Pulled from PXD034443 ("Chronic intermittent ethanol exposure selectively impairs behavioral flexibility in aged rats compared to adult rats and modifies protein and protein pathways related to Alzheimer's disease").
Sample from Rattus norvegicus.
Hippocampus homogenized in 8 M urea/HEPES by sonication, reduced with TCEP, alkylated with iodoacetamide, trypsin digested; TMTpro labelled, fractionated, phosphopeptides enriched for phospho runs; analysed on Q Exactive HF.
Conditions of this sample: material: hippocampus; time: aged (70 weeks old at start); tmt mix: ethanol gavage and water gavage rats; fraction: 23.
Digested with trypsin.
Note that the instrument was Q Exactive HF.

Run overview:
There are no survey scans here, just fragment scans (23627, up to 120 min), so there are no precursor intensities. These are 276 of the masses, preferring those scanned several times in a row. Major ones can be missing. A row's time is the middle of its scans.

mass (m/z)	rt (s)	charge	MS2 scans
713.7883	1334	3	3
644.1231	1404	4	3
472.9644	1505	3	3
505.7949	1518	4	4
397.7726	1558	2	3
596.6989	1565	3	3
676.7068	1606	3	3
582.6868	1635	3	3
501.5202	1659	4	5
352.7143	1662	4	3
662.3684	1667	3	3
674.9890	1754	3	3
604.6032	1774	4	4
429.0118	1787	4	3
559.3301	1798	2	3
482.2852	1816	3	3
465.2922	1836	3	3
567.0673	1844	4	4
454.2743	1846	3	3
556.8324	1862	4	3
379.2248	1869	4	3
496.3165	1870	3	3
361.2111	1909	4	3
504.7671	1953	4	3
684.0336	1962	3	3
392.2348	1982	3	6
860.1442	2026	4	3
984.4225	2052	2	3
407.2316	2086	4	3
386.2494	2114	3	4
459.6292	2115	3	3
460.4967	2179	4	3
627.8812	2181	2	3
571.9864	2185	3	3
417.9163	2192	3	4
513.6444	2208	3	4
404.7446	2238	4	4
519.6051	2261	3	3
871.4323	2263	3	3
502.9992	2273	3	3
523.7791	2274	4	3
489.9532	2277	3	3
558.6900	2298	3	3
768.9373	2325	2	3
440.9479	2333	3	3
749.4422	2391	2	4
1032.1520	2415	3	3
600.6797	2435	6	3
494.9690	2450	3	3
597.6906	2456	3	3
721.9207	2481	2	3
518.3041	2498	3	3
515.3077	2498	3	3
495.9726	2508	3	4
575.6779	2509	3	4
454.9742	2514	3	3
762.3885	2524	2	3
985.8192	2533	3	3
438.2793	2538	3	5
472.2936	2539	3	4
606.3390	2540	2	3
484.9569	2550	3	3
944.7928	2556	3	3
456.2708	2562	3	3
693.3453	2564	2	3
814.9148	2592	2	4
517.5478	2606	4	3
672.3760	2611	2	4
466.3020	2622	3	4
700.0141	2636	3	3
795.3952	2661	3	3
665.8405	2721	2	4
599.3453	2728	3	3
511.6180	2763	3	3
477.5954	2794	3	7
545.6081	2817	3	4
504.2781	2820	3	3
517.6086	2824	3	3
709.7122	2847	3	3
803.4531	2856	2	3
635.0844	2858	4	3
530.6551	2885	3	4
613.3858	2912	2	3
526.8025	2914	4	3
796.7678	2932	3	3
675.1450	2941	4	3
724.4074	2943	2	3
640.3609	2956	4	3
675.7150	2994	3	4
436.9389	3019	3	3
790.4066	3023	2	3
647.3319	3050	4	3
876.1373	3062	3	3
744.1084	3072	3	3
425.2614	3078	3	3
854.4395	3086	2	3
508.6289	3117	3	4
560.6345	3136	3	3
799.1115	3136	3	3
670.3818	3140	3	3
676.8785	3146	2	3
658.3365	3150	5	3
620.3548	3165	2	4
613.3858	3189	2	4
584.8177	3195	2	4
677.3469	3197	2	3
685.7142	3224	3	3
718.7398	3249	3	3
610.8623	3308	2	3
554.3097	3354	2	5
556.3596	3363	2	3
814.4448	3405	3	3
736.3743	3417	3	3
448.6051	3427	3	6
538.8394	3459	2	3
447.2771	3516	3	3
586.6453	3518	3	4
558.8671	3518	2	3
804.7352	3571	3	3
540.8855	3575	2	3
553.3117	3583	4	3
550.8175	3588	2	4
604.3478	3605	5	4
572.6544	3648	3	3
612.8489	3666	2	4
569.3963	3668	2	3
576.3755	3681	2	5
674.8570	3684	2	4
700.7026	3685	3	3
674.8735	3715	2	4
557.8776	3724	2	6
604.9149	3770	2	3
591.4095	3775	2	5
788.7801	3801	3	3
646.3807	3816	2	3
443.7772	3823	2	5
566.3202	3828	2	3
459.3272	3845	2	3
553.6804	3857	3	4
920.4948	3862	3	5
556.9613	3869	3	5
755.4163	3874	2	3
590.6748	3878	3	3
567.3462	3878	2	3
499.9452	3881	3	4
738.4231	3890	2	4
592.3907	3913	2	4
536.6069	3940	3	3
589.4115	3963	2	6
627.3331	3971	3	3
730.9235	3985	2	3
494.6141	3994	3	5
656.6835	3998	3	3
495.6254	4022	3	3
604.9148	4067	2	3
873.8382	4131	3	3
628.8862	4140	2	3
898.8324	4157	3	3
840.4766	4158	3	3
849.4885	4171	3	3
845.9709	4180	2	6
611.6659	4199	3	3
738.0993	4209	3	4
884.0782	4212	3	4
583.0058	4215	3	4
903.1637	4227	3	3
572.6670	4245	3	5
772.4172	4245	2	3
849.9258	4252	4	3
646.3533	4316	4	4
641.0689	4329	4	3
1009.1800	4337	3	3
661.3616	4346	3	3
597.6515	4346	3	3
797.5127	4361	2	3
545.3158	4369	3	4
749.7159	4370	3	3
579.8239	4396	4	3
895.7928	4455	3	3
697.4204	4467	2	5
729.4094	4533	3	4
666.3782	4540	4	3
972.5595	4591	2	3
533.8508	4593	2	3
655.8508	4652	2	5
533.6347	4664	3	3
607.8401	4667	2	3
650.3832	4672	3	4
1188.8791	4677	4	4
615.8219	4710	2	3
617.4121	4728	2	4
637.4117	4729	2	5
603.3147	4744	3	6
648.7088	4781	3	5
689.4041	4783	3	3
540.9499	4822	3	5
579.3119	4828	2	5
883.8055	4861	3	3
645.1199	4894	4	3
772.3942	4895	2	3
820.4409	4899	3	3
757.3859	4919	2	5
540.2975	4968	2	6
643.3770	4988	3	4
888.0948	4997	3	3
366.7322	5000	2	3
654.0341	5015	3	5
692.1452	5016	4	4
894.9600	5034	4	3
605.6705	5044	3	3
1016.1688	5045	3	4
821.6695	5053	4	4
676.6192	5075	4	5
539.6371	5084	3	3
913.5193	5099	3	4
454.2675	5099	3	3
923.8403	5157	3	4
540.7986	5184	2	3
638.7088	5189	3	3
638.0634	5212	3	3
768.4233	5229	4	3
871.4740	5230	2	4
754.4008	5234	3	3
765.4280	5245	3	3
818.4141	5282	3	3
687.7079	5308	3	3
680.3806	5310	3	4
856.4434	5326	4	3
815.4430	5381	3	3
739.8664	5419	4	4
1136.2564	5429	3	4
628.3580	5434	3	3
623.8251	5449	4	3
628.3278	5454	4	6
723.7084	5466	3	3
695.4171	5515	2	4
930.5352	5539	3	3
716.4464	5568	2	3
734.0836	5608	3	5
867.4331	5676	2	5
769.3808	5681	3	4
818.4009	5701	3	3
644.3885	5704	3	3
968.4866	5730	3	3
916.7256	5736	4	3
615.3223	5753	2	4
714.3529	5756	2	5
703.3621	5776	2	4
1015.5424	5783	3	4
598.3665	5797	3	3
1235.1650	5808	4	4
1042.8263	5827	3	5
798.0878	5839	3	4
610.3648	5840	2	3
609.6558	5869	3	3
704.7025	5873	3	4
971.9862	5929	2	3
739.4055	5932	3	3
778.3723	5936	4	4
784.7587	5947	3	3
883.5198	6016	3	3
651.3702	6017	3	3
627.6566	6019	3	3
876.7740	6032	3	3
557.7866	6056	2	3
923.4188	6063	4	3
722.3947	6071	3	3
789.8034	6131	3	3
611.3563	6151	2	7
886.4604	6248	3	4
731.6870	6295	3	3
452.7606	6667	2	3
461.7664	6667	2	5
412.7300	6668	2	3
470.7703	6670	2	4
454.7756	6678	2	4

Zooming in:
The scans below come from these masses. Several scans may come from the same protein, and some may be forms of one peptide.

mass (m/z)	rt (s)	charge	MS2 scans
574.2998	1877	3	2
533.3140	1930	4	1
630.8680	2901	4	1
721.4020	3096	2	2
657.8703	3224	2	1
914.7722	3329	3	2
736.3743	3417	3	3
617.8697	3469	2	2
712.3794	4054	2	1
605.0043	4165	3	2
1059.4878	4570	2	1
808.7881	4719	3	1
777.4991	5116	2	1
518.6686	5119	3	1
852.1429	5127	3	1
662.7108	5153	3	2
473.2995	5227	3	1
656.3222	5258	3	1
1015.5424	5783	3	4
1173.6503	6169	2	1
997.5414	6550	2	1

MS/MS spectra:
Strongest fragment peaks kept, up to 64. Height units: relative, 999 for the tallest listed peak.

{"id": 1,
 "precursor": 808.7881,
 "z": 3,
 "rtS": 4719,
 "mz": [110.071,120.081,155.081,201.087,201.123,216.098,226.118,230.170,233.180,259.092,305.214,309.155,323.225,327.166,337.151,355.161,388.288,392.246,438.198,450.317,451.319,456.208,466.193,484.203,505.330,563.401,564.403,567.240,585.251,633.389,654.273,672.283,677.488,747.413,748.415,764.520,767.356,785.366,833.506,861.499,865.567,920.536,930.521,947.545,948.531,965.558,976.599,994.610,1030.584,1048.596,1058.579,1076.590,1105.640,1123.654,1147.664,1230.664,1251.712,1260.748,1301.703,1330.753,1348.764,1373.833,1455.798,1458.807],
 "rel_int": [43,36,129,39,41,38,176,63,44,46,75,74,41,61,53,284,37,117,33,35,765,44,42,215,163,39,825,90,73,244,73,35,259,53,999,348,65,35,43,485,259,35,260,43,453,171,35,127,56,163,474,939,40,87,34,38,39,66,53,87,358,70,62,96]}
Fragment assignments: 451.319 is y1 +K(+304.21) | 564.403 is y2 +L | 677.488 is y3 +L | 764.520 is y4 +S | 865.567 is y5 +T | 994.610 is y6 +E | 1123.654 is y7 +E | 1251.712 is y9 +GA | 1348.764 is y10 +P | 392.246 is b1 +(+304.21)-S | 505.330 is b2 +L | 633.389 is b3 +Q | 748.415 is b4 +D | 861.499 is b5 +L | 948.531 is b6 +S | 1076.590 is b7 +Q | 1230.664 is b9 +PG | 1301.703 is b10 +A | 976.599 is y6-H2O | 1105.640 is y7-H2O | 1330.753 is y10-H2O | 1458.807 is y11-H2O | 930.521 is b6-H2O | 1058.579 is b7-H2O | 833.506 is a5 | 920.536 is a6 | 1048.596 is a7 | 155.081 is internal-PG | 201.087 is internal-AE | 201.123 is internal-LS | 216.098 is internal-SQ | 226.118 is internal-QP | 259.092 is internal-EE | 355.161 is internal-PGAE | 484.203 is internal-PGAEE | 585.251 is internal-PGAEET | 305.214 is whole tag
Match: (+304.21)-SLQDLSQPGAEETSLLK(+304.21) (99%)

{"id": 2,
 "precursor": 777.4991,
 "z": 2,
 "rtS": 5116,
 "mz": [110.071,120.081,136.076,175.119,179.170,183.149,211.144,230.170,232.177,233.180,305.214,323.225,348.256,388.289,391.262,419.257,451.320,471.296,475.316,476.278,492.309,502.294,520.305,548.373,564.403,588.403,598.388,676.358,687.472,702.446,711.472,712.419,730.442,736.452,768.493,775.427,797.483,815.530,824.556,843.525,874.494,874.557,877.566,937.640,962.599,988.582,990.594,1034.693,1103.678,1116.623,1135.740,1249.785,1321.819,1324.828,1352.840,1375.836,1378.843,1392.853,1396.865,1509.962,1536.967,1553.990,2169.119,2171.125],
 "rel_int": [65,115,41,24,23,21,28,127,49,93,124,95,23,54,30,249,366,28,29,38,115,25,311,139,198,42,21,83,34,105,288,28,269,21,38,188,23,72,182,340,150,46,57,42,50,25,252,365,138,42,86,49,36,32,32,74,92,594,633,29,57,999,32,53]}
Fragment assignments: 451.320 is y1 +K(+304.21) | 564.403 is y2 +L | 711.472 is y3 +F | 824.556 is y4 +L | 937.640 is y5 +L | 1034.693 is y6 +P | 1135.740 is y7 +T | 419.257 is b1 +(+304.21)-N | 520.305 is b2 +T | 730.442 is b4 +PL | 843.525 is b5 +L | 990.594 is b6 +F | 1103.678 is b7 +L | 502.294 is b2-H2O | 391.262 is a1 | 492.309 is a2 | 702.446 is a4 | 815.530 is a5 | 962.599 is a6 | 768.493 is parent-H2O++ | 1553.990 is parent | 183.149 is internal-PL-CO | 211.144 is internal-PL | 471.296 is internal-PLLF | 120.081 is immonium F | 305.214 is whole tag
Match: (+304.21)-NTPLLFLK(+304.21) (99%)

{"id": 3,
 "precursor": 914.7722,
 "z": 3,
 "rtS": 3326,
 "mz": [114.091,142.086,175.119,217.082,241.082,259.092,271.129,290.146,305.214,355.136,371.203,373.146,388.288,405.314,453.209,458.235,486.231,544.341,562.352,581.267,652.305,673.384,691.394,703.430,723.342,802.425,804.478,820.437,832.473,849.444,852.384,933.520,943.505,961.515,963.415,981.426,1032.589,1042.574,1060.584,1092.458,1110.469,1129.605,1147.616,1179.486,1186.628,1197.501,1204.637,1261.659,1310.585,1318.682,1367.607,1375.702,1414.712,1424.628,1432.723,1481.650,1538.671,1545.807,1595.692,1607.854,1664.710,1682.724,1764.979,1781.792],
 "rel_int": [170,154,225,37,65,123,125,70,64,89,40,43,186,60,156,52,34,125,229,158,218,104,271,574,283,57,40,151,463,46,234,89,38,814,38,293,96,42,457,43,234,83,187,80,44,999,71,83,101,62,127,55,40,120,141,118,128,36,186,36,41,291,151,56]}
Fragment assignments: 175.119 is y1 +R | 290.146 is y2 +D | 453.209 is y3 +Y | 581.267 is y4 +Q | 652.305 is y5 +A | 723.342 is y6 +A | 852.384 is y7 +E | 981.426 is y8 +E | 1110.469 is y9 +E | 1197.501 is y10 +S | 1310.585 is y11 +I | 1367.607 is y12 +G | 1424.628 is y13 +G | 1481.650 is y14 +G | 1538.671 is y15 +G | 1595.692 is y16 +G | 1682.724 is y17 +S | 1781.792 is y18 +V | 142.086 is b1 +(+42.01)-V | 271.129 is b2 +E | 703.430 is b3 +K(+304.21) | 832.473 is b4 +E | 961.515 is b5 +E | 1060.584 is b6 +V | 1147.616 is b7 +S | 1204.637 is b8 +G | 1261.659 is b9 +G | 1318.682 is b10 +G | 1375.702 is b11 +G | 1432.723 is b12 +G | 1545.807 is b13 +I | 963.415 is y8-H2O | 1092.458 is y9-H2O | 1179.486 is y10-H2O | 1664.710 is y17-H2O | 943.505 is b5-H2O | 1042.574 is b6-H2O | 1129.605 is b7-H2O | 1186.628 is b8-H2O | 1414.712 is b12-H2O | 114.091 is a1 | 804.478 is a4 | 933.520 is a5 | 1032.589 is a6 | 217.082 is internal-SE | 241.082 is internal-EE-H2O | 259.092 is internal-EE | 544.341 is internal-EK(+304.21)-H2O | 562.352 is internal-EK(+304.21) | 673.384 is internal-EK(+304.21)E-H2O | 691.394 is internal-EK(+304.21)E | 820.437 is internal-EK(+304.21)EE | 305.214 is whole tag
Match: (+42.01)-VEK(+304.21)EEVSGGGGGISEEEAAQYDR (99%)

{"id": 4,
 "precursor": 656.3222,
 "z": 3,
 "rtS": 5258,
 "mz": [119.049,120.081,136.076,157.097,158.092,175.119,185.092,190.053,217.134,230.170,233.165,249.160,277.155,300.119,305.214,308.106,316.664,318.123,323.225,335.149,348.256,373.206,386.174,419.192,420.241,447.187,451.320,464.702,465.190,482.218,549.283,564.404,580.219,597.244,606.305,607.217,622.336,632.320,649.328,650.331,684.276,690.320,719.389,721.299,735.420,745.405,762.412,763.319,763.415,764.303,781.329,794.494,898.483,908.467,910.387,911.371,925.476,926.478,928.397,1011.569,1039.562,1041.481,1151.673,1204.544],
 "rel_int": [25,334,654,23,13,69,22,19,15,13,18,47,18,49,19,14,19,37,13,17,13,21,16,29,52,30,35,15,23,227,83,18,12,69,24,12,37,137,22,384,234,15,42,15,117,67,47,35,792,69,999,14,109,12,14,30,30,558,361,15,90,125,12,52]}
Fragment assignments: 175.119 is y1 +R | 335.149 is y2 +C(+57.02) | 482.218 is y3 +F | 597.244 is y4 +D | 684.276 is y5 +S | 781.329 is y6 +P | 928.397 is y7 +F | 464.702 is y7++ | 1041.481 is y8 +I | 1204.544 is y9 +Y | 420.241 is b1 +(+304.21)-D | 549.283 is b2 +E | 650.331 is b3 +T | 763.415 is b4 +L | 926.478 is b5 +Y | 1039.562 is b6 +I | 158.092 is y1-NH3 | 318.123 is y2-NH3 | 465.190 is y3-NH3 | 580.219 is y4-NH3 | 763.319 is y6-H2O | 764.303 is y6-NH3 | 910.387 is y7-H2O | 911.371 is y7-NH3 | 632.320 is b3-H2O | 745.405 is b4-H2O | 908.467 is b5-H2O | 622.336 is a3 | 735.420 is a4 | 898.483 is a5 | 1011.569 is a6 | 157.097 is internal-PS-CO | 185.092 is internal-PS | 249.160 is internal-LY-CO | 277.155 is internal-LY | 300.119 is internal-PSD | 308.106 is internal-FC(+57.02) | 447.187 is internal-FPSD | 607.217 is internal-PSDFC(+57.02) | 120.081 is immonium F | 136.076 is immonium Y | 305.214 is whole tag
Match: (+304.21)-DETLYIFPSDFC(+57.02)R (99%)

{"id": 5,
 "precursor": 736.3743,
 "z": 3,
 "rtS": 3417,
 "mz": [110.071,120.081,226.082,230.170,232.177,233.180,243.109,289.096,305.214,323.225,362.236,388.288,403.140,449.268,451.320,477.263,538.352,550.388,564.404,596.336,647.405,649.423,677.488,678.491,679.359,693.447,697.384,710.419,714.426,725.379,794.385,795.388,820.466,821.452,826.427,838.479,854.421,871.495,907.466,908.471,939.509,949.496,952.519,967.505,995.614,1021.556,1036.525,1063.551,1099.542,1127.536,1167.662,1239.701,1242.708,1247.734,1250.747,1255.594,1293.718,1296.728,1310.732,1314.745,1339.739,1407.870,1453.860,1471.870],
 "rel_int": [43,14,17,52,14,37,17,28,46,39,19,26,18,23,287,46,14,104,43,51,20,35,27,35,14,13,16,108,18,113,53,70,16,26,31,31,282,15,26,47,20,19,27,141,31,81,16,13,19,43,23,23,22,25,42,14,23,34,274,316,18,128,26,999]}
Fragment assignments: 451.320 is y1 +K(+304.21) | 550.388 is y2 +V | 710.419 is y3 +C(+57.02) | 838.479 is y4 +Q | 952.519 is y5 +N | 362.236 is b1 +(+304.21)-G | 449.268 is b2 +S | 596.336 is b3 +F | 725.379 is b4 +E | 854.421 is b5 +E | 967.505 is b6 +L | 1127.536 is b7 +C(+57.02) | 1255.594 is b8 +Q | 820.466 is y4-H2O | 821.452 is y4-NH3 | 1063.551 is y6-NH3 | 949.496 is b6-H2O | 697.384 is a4 | 826.427 is a5 | 939.509 is a6 | 1099.542 is a7 | 403.140 is internal-C(+57.02)QN | 120.081 is immonium F | 305.214 is whole tag
Match: (+304.21)-GSFEELC(+57.02)QNQC(+57.02)VK(+304.21) (99%)
Further peaks fit a co-eluting peptide: (+304.21)-GDTTDLLK(+304.21), charge 2, m/z 735.94; its peaks: 477.263 is b2 | 564.404 is y2 | 677.488 is y3 | 679.359 is b4 | 794.385 is b5 | 907.466 is b6

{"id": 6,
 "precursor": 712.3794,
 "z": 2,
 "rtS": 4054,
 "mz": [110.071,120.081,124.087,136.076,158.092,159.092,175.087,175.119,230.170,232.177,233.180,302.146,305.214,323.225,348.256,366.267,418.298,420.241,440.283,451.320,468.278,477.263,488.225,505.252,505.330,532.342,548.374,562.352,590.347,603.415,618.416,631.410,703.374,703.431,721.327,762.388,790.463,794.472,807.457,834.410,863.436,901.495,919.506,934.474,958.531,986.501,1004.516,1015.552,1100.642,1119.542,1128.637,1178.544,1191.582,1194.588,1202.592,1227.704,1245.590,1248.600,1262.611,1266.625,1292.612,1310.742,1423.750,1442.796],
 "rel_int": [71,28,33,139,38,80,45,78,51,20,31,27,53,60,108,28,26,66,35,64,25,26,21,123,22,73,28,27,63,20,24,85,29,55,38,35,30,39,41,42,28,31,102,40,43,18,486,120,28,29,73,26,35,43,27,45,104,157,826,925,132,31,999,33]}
Fragment assignments: 175.119 is y1 +R | 505.252 is y4 +WSG | 721.327 is y6 +SE | 834.410 is y7 +L | 1004.516 is y9 +GI | 420.241 is b1 +(+304.21)-D | 477.263 is b2 +G | 590.347 is b3 +I | 703.431 is b4 +L | 790.463 is b5 +S | 919.506 is b6 +E | 158.092 is y1-NH3 | 302.146 is y3-NH3 | 488.225 is y4-NH3 | 986.501 is y9-H2O | 901.495 is b6-H2O | 562.352 is a3 | 703.374 is parent-H2O++ | 1423.750 is parent | 159.092 is immonium W | 305.214 is whole tag
Match: (+304.21)-DGILSEWSGR (99%)

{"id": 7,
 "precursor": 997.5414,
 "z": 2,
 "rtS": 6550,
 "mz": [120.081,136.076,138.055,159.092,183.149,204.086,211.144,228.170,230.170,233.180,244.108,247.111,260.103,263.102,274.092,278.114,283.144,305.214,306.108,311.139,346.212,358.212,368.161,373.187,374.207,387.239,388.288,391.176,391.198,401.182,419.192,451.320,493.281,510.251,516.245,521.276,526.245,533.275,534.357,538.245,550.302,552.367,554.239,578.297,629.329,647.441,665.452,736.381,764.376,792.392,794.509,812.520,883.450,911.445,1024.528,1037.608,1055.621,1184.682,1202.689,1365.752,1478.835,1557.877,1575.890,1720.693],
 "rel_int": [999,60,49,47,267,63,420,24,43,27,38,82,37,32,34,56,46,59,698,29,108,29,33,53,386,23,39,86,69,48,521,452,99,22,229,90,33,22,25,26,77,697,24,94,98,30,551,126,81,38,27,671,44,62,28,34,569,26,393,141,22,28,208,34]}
Fragment assignments: nothing assigned
Match: none found

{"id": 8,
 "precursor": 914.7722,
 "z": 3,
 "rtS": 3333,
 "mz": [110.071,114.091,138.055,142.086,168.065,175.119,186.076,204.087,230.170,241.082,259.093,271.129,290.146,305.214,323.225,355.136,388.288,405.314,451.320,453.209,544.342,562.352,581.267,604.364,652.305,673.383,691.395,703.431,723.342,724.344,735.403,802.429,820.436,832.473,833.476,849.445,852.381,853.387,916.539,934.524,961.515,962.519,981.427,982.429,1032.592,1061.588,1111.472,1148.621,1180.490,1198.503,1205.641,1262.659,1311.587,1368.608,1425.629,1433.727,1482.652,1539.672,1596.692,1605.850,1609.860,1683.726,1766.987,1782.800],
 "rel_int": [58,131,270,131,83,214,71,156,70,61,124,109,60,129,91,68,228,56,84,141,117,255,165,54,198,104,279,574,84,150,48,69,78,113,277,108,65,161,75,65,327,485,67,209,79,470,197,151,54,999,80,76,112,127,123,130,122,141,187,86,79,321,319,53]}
The same precursor as scan 3 and at about the same time. The peaks in common include scan 3's y1, y2, y3, y4, y5, y6, y7 and y8.
Fragment assignments: 175.119 is y1 +R | 290.146 is y2 +D | 453.209 is y3 +Y | 581.267 is y4 +Q | 652.305 is y5 +A | 723.342 is y6 +A | 852.381 is y7 +E | 981.427 is y8 +E | 142.086 is b1 +(+42.01)-V | 271.129 is b2 +E | 703.431 is b3 +K(+304.21) | 832.473 is b4 +E | 961.515 is b5 +E | 114.091 is a1 | 673.383 is internal-EK(+304.21)E-H2O | 691.395 is internal-EK(+304.21)E | 820.436 is internal-EK(+304.21)EE | 305.214 is whole tag
Match: (+42.01)-VEK(+304.21)EEVSGGGGGISEEEAAQYDR (99%)

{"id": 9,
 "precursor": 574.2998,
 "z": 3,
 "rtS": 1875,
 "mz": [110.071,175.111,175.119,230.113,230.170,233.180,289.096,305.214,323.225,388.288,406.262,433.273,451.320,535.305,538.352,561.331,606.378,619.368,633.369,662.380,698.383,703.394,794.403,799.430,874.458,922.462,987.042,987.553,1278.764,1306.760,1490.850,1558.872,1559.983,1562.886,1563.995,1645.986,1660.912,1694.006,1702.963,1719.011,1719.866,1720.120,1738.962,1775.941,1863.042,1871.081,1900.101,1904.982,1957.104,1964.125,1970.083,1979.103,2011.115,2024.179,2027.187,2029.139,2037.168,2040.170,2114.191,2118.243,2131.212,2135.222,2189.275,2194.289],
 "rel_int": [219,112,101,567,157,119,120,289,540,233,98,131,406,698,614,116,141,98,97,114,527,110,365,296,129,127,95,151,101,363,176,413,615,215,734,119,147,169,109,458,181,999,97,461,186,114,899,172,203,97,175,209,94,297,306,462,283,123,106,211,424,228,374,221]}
Fragment assignments: 451.320 is y1 +K(+304.21) | 538.352 is y2 +S | 698.383 is y3 +C(+57.02) | 799.430 is y4 +T | 406.262 is b1 +(+304.21)-T | 535.305 is b2 +E | 794.403 is b4 +VC(+57.02) | 922.462 is b5 +Q | 606.378 is a3 | 305.214 is whole tag
Match: (+304.21)-TEVC(+57.02)QTC(+57.02)SK(+304.21) (99%)

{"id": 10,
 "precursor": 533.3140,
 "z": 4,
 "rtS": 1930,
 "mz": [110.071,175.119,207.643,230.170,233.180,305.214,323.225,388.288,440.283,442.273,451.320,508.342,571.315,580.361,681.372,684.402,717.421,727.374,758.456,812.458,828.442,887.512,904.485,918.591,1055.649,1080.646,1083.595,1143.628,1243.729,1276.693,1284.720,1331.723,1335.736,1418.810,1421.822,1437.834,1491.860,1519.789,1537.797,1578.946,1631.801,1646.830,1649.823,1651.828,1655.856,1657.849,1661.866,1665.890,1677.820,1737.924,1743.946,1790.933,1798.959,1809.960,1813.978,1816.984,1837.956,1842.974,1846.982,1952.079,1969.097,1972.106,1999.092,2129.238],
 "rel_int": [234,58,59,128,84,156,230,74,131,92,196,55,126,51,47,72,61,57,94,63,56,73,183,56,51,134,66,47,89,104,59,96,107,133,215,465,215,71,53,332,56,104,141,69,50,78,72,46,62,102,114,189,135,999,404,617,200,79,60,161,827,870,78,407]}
Fragment assignments: nothing assigned
Match: not identified

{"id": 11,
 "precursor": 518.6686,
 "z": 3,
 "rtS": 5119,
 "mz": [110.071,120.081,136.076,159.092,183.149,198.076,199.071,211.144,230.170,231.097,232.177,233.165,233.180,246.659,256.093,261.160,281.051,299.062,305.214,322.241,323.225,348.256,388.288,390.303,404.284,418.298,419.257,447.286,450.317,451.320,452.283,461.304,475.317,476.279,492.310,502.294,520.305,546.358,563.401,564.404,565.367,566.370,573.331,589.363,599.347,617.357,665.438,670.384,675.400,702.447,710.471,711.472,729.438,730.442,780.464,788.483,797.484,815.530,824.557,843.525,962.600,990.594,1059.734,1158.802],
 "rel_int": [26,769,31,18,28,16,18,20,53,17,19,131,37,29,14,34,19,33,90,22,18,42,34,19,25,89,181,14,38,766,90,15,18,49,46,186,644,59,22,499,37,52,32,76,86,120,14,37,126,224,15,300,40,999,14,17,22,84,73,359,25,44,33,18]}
Same neutral mass as scan 2, at another charge and at about the same time. Recurring here: scan 2's b2, b4, b5, b6, y1, y2, y3 and y4.
Fragment assignments: 451.320 is y1 +K(+304.21) | 564.404 is y2 +L | 711.472 is y3 +F | 824.557 is y4 +L | 419.257 is b1 +(+304.21)-N | 520.305 is b2 +T | 617.357 is b3 +P | 730.442 is b4 +L | 843.525 is b5 +L | 990.594 is b6 +F | 502.294 is b2-H2O | 599.347 is b3-H2O | 492.310 is a2 | 589.363 is a3 | 702.447 is a4 | 815.530 is a5 | 962.600 is a6 | 183.149 is internal-PL-CO | 211.144 is internal-PL | 233.165 is internal-LF-CO | 261.160 is internal-LF | 120.081 is immonium F | 305.214 is whole tag
Match: (+304.21)-NTPLLFLK(+304.21) (99%)

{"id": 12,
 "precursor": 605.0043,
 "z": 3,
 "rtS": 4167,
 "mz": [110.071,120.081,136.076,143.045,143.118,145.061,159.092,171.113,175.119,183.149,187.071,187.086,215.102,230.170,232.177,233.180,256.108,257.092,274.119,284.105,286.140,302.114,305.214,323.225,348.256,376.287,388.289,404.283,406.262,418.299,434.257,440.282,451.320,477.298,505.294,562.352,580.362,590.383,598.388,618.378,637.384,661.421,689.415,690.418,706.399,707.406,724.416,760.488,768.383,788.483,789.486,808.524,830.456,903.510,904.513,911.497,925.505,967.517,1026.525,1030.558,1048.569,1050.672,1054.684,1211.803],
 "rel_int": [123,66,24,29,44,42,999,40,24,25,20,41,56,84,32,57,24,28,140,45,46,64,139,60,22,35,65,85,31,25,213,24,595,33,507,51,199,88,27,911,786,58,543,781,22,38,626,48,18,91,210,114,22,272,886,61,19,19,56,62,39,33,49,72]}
Fragment assignments: 451.320 is y1 +K(+304.21) | 580.362 is y2 +E | 637.384 is y3 +G | 724.416 is y4 +S | 434.257 is b1 +(+304.21)-E | 505.294 is b2 +A | 618.378 is b3 +L | 689.415 is b4 +A | 788.483 is b5 +V | 903.510 is b6 +D | 562.352 is y2-H2O | 706.399 is y4-H2O | 406.262 is a1 | 477.298 is a2 | 590.383 is a3 | 661.421 is a4 | 760.488 is a5 | 143.118 is internal-AV-CO | 145.061 is internal-SG | 171.113 is internal-AV | 187.071 is internal-GE | 215.102 is internal-VD | 256.108 is internal-WS-H2O | 274.119 is internal-WS | 286.140 is internal-AVD | 302.114 is internal-DW | 159.092 is immonium W | 305.214 is whole tag
Match: (+304.21)-EALAVDWSGEK(+304.21) (99%)

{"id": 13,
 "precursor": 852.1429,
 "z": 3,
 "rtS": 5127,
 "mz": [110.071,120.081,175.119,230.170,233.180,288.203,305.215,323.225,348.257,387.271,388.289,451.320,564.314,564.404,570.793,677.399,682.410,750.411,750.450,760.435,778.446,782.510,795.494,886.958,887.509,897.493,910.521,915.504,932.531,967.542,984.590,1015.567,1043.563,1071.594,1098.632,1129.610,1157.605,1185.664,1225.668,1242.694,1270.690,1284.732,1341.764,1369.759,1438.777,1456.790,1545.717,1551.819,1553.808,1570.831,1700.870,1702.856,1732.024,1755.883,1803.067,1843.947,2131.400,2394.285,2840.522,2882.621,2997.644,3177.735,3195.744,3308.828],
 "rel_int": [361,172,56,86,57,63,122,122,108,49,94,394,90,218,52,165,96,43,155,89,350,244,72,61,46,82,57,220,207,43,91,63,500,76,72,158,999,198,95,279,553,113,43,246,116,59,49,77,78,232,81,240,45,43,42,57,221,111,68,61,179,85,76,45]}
Fragment assignments: 451.320 is y1 +K(+304.21) | 564.404 is y2 +L | 782.510 is y4 +AF | 984.590 is y6 +MA | 1098.632 is y7 +N | 1185.664 is y8 +S | 1284.732 is y9 +V | 564.314 is b3 +(+304.21)-GAM | 677.399 is b4 +L | 778.446 is b5 +T | 915.504 is b6 +H | 1043.563 is b7 +Q | 1157.605 is b8 +N | 1270.690 is b9 +I | 1369.759 is b10 +V | 1456.790 is b11 +S | 1570.831 is b12 +N | 886.958 is b14++ +MA | 1843.947 is b15 +A | 760.435 is b5-H2O | 897.493 is b6-H2O | 570.793 is b8-NH3++ | 1438.777 is b11-H2O | 1553.808 is b12-NH3 | 1755.883 is b14-NH3 | 750.450 is a5 | 887.509 is a6 | 1015.567 is a7 | 1129.610 is a8 | 1242.694 is a9 | 1341.764 is a10 | 110.071 is immonium H | 120.081 is immonium F | 305.215 is whole tag
Match: (+304.21)-GAMLTHQNIVSNMAAFLK(+304.21) (99%)

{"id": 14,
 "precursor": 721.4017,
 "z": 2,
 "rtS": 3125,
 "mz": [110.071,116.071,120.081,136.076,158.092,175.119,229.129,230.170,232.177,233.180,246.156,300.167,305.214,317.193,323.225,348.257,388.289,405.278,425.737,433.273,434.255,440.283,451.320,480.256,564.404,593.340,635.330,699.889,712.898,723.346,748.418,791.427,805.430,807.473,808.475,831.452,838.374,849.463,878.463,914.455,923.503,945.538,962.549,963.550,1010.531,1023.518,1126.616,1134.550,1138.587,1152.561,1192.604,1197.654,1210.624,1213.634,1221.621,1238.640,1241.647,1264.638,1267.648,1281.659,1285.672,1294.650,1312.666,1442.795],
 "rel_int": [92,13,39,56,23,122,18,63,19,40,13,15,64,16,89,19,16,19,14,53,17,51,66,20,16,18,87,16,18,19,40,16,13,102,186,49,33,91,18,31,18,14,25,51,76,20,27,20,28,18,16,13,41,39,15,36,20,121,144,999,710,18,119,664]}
Fragment assignments: 175.119 is y1 +R | 246.156 is y2 +A | 317.193 is y3 +A | 480.256 is y4 +Y | 593.340 is y5 +L | 807.473 is y7 +LT | 433.273 is b1 +(+304.21)-Q | 635.330 is b3 +SD | 748.418 is b4 +L | 849.463 is b5 +T | 962.549 is b6 +L | 158.092 is y1-NH3 | 229.129 is y2-NH3 | 300.167 is y3-NH3 | 831.452 is b5-H2O | 405.278 is a1 | 136.076 is immonium Y | 305.214 is whole tag
Match: (+304.21)-QSDLTLYAAR (99%)

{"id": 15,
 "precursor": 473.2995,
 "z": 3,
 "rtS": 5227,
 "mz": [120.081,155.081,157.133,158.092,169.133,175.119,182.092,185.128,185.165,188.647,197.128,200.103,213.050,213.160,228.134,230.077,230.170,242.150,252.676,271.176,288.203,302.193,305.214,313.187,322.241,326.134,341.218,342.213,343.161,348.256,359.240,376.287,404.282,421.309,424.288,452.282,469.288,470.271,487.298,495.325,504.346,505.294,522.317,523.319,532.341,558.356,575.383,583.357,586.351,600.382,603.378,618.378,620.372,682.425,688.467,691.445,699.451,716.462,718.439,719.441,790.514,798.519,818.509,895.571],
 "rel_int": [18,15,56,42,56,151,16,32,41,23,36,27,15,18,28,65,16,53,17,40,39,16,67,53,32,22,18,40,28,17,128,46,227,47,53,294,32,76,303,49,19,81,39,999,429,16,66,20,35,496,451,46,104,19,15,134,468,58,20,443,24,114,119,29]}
Fragment assignments: 175.119 is y1 +R | 288.203 is y2 +L | 359.240 is y3 +A | 487.298 is y4 +Q | 600.382 is y5 +L | 699.451 is y6 +V | 798.519 is y7 +V | 895.571 is y8 +P | 452.282 is b1 +(+304.21)-F | 523.319 is b2 +A | 620.372 is b3 +P | 719.441 is b4 +V | 818.509 is b5 +V | 158.092 is y1-NH3 | 271.176 is y2-NH3 | 342.213 is y3-NH3 | 469.288 is y4-H2O | 470.271 is y4-NH3 | 583.357 is y5-NH3 | 682.425 is y6-NH3 | 424.288 is a1 | 495.325 is a2 | 691.445 is a4 | 790.514 is a5 | 157.133 is internal-AL-CO | 169.133 is internal-PV-CO | 185.128 is internal-AL | 185.165 is internal-VL-CO | 197.128 is internal-PV | 200.103 is internal-QA | 213.160 is internal-VL | 242.150 is internal-LQ | 313.187 is internal-LQA | 341.218 is internal-VLQ | 120.081 is immonium F | 305.214 is whole tag
Match: (+304.21)-FAPVVLQALR (99%)

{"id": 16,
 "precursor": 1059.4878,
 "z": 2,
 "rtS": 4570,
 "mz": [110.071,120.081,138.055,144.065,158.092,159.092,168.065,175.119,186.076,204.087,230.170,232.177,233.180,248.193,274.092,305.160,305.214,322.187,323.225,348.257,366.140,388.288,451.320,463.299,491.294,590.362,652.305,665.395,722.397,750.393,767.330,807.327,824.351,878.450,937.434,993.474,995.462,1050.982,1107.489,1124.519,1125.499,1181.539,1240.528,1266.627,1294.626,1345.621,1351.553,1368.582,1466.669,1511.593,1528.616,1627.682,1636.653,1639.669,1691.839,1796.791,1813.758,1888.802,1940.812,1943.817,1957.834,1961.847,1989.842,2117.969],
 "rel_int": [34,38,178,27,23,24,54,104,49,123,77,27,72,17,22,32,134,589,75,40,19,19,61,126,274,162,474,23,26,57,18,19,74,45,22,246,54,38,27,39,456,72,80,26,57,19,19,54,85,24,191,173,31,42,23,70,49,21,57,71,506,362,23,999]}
Fragment assignments: 175.119 is y1 +R | 322.187 is y2 +F | 652.305 is y5 +SQD | 767.330 is y6 +D | 824.351 is y7 +G | 937.434 is y8 +L | 1125.499 is y10 +MG | 1240.528 is y11 +D | 1368.582 is y12 +Q | 1528.616 is y13 +C(+57.02) | 1627.682 is y14 +V | 491.294 is b1 +(+304.21)-W | 590.362 is b2 +V | 750.393 is b3 +C(+57.02) | 878.450 is b4 +Q | 993.474 is b5 +D | 1124.519 is b6 +M | 1181.539 is b7 +G | 1294.626 is b8 +L | 1466.669 is b10 +GD | 1796.791 is b13 +SQD | 158.092 is y1-NH3 | 305.160 is y2-NH3 | 807.327 is y7-NH3 | 1351.553 is y12-NH3 | 1511.593 is y13-NH3 | 1107.489 is b6-NH3 | 463.299 is a1 | 722.397 is a3 | 1266.627 is a8 | 1050.982 is parent-NH3++ | 2117.969 is parent | 120.081 is immonium F | 159.092 is immonium W | 305.214 is whole tag
Match: (+304.21)-WVC(+57.02)QDMGLGDSQDFR (99%)

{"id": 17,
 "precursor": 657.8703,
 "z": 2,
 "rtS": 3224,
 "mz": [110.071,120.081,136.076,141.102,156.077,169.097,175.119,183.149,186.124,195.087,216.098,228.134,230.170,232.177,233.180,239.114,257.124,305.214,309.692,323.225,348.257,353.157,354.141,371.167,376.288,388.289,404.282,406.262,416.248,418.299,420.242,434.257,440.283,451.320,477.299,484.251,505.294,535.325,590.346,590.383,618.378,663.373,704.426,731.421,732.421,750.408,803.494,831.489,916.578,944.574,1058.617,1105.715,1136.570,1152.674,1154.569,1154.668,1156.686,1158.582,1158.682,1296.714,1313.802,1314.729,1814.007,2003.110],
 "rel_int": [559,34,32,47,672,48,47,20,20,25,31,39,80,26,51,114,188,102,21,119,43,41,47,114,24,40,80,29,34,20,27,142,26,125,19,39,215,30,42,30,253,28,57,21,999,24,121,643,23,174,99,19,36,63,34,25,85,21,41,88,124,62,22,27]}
Fragment assignments: 156.077 is y1 +H | 257.124 is y2 +T | 371.167 is y3 +N | 484.251 is y4 +I | 434.257 is b1 +(+304.21)-E | 505.294 is b2 +A | 618.378 is b3 +L | 732.421 is b4 +N | 831.489 is b5 +V | 944.574 is b6 +I | 1058.617 is b7 +N | 239.114 is y2-H2O | 353.157 is y3-H2O | 354.141 is y3-NH3 | 406.262 is a1 | 477.299 is a2 | 590.383 is a3 | 704.426 is a4 | 803.494 is a5 | 916.578 is a6 | 1314.729 is parent | 216.098 is internal-NT | 228.134 is internal-LN | 440.283 is internal-LNVI | 110.071 is immonium H | 305.214 is whole tag
Match: (+304.21)-EALNVINTH (99%)

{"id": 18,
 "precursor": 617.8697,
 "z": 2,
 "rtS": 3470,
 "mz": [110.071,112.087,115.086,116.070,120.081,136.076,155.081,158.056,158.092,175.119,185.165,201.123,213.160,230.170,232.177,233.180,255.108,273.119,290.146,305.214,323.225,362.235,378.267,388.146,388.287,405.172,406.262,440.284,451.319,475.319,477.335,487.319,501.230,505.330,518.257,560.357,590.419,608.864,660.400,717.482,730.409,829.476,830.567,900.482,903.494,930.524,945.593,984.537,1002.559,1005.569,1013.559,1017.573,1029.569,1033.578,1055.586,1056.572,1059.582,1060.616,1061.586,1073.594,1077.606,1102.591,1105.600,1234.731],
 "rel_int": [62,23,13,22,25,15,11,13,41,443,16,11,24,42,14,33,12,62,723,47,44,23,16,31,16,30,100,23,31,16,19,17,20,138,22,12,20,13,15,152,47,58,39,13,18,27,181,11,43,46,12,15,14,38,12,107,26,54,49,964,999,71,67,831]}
Fragment assignments: 175.119 is y1 +R | 290.146 is y2 +D | 405.172 is y3 +D | 518.257 is y4 +L | 730.409 is y6 +IV | 829.476 is y7 +V | 406.262 is b1 +(+304.21)-T | 505.330 is b2 +V | 717.482 is b4 +IV | 830.567 is b5 +L | 945.593 is b6 +D | 1060.616 is b7 +D | 158.092 is y1-NH3 | 273.119 is y2-NH3 | 388.146 is y3-NH3 | 501.230 is y4-NH3 | 487.319 is b2-H2O | 378.267 is a1 | 477.335 is a2 | 590.419 is a3 | 608.864 is parent-H2O++ | 1234.731 is parent | 112.087 is immonium R-NH3 | 305.214 is whole tag
Match: (+304.21)-TVIVLDDR (99%)

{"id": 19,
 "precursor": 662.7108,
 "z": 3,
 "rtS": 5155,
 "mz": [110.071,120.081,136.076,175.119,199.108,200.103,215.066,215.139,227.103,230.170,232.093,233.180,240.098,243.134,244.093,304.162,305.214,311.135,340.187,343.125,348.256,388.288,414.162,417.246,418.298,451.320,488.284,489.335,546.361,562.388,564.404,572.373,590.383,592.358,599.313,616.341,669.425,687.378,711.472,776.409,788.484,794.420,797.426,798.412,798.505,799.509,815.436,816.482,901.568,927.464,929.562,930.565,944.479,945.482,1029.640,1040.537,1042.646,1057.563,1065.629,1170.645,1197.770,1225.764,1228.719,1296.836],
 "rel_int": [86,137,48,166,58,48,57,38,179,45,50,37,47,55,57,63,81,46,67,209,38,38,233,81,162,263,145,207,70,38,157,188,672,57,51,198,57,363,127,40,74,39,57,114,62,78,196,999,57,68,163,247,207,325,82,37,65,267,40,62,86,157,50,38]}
Fragment assignments: 175.119 is y1 +R | 304.162 is y2 +E | 417.246 is y3 +L | 488.284 is y4 +A | 616.341 is y5 +Q | 687.378 is y6 +A | 815.436 is y7 +Q | 944.479 is y8 +E | 1057.563 is y9 +L | 1170.645 is y10 +L | 418.298 is b1 +(+304.21)-L | 489.335 is b2 +A | 590.383 is b3 +T | 816.482 is b5 +PE | 929.562 is b6 +L | 1042.646 is b7 +L | 599.313 is y5-NH3 | 797.426 is y7-H2O | 798.412 is y7-NH3 | 1040.537 is y9-NH3 | 776.409 is y14-NH3++ | 572.373 is b3-H2O | 669.425 is b4-H2O | 562.388 is a3 | 788.484 is a5 | 901.568 is a6 | 199.108 is internal-TP | 200.103 is internal-QA | 215.139 is internal-EL-CO | 227.103 is internal-PE | 243.134 is internal-EL | 340.187 is internal-PEL | 305.214 is whole tag
Match: (+304.21)-LATPELLEQAQALER (99%)

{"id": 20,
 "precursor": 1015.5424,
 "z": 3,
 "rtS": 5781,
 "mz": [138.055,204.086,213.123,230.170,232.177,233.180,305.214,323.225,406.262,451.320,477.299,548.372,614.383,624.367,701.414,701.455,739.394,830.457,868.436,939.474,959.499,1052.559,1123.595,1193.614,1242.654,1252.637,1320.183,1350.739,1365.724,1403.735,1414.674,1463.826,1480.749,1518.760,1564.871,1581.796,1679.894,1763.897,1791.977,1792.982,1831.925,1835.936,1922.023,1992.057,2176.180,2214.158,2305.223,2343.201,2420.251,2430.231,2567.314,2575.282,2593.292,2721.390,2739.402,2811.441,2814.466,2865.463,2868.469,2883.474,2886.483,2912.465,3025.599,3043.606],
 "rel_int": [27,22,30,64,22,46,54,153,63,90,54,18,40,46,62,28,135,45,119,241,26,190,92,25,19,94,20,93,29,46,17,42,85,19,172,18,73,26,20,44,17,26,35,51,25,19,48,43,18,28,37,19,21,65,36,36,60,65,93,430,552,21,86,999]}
Fragment assignments: nothing assigned
Match: not identified

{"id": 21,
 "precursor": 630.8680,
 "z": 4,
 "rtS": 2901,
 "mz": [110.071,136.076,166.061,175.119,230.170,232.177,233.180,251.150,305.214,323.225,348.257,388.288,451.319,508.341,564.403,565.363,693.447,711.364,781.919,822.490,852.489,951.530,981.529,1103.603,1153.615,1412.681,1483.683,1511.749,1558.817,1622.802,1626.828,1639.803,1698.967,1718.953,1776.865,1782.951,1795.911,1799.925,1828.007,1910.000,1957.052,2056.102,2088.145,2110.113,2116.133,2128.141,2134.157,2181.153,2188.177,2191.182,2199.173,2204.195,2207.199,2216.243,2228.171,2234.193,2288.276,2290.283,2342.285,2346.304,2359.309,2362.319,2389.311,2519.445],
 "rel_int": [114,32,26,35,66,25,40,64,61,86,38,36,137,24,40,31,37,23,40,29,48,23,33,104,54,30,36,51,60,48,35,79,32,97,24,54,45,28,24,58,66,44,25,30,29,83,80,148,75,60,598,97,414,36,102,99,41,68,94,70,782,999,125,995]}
Fragment assignments: 451.319 is y1 +K(+304.21) | 564.403 is y2 +L | 693.447 is y3 +E | 822.490 is y4 +E | 951.530 is y5 +E | 852.489 is b4 | 981.529 is b5 +E | 1698.967 is b9 | 1828.007 is b10 +E | 1957.052 is b11 +E | 136.076 is immonium Y | 305.214 is whole tag
Match: (+304.21)-YLRDEGVK(+304.21)EEELK(+304.21) (90%)

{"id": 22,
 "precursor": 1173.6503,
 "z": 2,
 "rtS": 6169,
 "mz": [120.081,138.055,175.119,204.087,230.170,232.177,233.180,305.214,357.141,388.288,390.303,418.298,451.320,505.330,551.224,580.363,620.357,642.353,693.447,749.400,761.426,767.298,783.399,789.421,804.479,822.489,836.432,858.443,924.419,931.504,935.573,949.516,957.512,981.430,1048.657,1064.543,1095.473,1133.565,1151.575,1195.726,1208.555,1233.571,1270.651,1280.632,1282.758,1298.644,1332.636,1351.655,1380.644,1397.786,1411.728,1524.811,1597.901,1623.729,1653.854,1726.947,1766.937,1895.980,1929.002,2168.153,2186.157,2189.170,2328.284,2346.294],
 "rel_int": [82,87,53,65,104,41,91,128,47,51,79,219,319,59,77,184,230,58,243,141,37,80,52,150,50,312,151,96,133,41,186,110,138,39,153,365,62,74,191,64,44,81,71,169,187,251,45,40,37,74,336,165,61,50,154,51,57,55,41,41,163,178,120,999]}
Fragment assignments: 451.320 is y1 +K(+304.21) | 580.363 is y2 +E | 693.447 is y3 +L | 822.489 is y4 +E | 935.573 is y5 +I | 1048.657 is y6 +L | 1195.726 is y7 +F | 1282.758 is y8 +S | 1397.786 is y9 +D | 1597.901 is y11 +SL | 1726.947 is y12 +E | 1929.002 is y14 +SD | 418.298 is b1 +(+304.21)-L | 505.330 is b2 +S | 620.357 is b3 +D | 749.400 is b4 +E | 836.432 is b5 +S | 949.516 is b6 +L | 1064.543 is b7 +D | 1151.575 is b8 +S | 1298.644 is b9 +F | 1411.728 is b10 +L | 1524.811 is b11 +I | 1653.854 is b12 +E | 1766.937 is b13 +L | 1895.980 is b14 +E | 804.479 is y4-H2O | 931.504 is b6-H2O | 1133.565 is b8-H2O | 1280.632 is b9-H2O | 390.303 is a1 | 1270.651 is a9 | 2346.294 is parent | 120.081 is immonium F | 305.214 is whole tag
Match: (+304.21)-LSDESLDSFLIELEK(+304.21) (99%)

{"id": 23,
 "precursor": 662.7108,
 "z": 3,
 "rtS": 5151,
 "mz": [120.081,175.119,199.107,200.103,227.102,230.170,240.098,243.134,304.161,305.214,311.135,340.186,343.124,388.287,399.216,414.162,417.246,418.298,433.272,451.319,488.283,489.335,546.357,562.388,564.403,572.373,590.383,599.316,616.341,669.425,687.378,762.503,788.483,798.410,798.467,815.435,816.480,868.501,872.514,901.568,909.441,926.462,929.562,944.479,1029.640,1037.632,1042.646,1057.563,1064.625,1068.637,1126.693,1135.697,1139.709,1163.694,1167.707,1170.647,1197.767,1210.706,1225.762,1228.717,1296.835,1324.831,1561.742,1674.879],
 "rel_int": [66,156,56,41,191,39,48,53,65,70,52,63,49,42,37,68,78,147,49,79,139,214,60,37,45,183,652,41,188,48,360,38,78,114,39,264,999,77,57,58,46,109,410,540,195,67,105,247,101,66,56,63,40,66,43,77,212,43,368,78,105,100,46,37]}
Same precursor as scan 19 and at about the same time. Shared peaks include scan 19's y3, y4, y5, y6, y7, y8, y9 and y10.
Fragment assignments: 175.119 is y1 +R | 304.161 is y2 +E | 417.246 is y3 +L | 488.283 is y4 +A | 616.341 is y5 +Q | 687.378 is y6 +A | 815.435 is y7 +Q | 944.479 is y8 +E | 1057.563 is y9 +L | 1170.647 is y10 +L | 418.298 is b1 +(+304.21)-L | 489.335 is b2 +A | 590.383 is b3 +T | 816.480 is b5 +PE | 929.562 is b6 +L | 1042.646 is b7 +L | 599.316 is y5-NH3 | 798.410 is y7-NH3 | 399.216 is y7-H2O++ | 926.462 is y8-H2O | 572.373 is b3-H2O | 669.425 is b4-H2O | 798.467 is b5-H2O | 562.388 is a3 | 788.483 is a5 | 901.568 is a6 | 199.107 is internal-TP | 200.103 is internal-QA | 227.102 is internal-PE | 243.134 is internal-EL | 340.186 is internal-PEL | 305.214 is whole tag
Match: (+304.21)-LATPELLEQAQALER (99%)

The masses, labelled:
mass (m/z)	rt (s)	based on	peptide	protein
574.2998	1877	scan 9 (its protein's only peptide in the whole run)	(+304.21)-TEVC(+57.02)QTC(+57.02)SK(+304.21)	Rbm22 (rests on one peptide)
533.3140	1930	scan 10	unassigned	-
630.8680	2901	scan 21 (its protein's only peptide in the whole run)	(+304.21)-YLRDEGVK(+304.21)EEELK(+304.21)	Phospho2 (rests on one peptide)
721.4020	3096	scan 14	(+304.21)-QSDLTLYAAR	Tecpr2
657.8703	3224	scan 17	(+304.21)-EALNVINTH	Signal recognition particle subunit SRP72 (A6JCW4)
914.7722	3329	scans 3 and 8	(+42.01)-VEK(+304.21)EEVSGGGGGISEEEAAQYDR	Sae1
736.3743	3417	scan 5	(+304.21)-GSFEELC(+57.02)QNQC(+57.02)VK(+304.21)	Acsl5
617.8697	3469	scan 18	(+304.21)-TVIVLDDR	Tmem132b
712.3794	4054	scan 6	(+304.21)-DGILSEWSGR	Fam91a1
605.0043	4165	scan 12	(+304.21)-EALAVDWSGEK(+304.21)	Sae1
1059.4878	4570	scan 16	(+304.21)-WVC(+57.02)QDMGLGDSQDFR	Tmem132b
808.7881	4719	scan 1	(+304.21)-SLQDLSQPGAEETSLLK(+304.21)	Tecpr2
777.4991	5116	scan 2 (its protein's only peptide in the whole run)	(+304.21)-NTPLLFLK(+304.21)	Ufl1 (rests on one peptide)
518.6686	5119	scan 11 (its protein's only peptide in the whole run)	(+304.21)-NTPLLFLK(+304.21)	Ufl1 (rests on one peptide)
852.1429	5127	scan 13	(+304.21)-GAMLTHQNIVSNMAAFLK(+304.21)	Acsl5
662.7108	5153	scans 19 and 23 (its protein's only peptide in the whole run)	(+304.21)-LATPELLEQAQALER	Mettl13 (rests on one peptide)
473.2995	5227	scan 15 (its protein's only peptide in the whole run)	(+304.21)-FAPVVLQALR	Thnsl1 (rests on one peptide)
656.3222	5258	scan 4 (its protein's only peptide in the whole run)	(+304.21)-DETLYIFPSDFC(+57.02)R	Scarb2 (rests on one peptide)
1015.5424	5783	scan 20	unassigned	-
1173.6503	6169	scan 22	(+304.21)-LSDESLDSFLIELEK(+304.21)	Fam91a1
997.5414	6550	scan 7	unassigned	-

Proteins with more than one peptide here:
- Scans 1 and 14: 2 peptides of Tectonin beta-propeller repeat containing 2 (Tecpr2, A0ABK0LI88). These scans cover residues 292-301 and 850-866 of its 1481 residues.
- Scans 3, 8 and 12: 2 peptides of SUMO-activating enzyme subunit 1 (Sae1, Q6AXQ0). These scans cover residues 2-24 and 221-231 of its 349 residues.
- Scans 5 and 13: 2 peptides of Long-chain-fatty-acid--CoA ligase 5 (Acsl5, O88813). These scans cover residues 270-287 and 604-616 of its 683 residues.
- Scans 6 and 22: 2 peptides of Fam91a1 protein (Fam91a1, B2RYP3). These scans cover residues 412-426 and 816-825 of its 838 residues.
- Scans 16 and 18: 2 peptides of Transmembrane protein 132B (Tmem132b, A0A0G2K3D9). These scans cover residues 650-657 and 1054-1068 of its 1078 residues.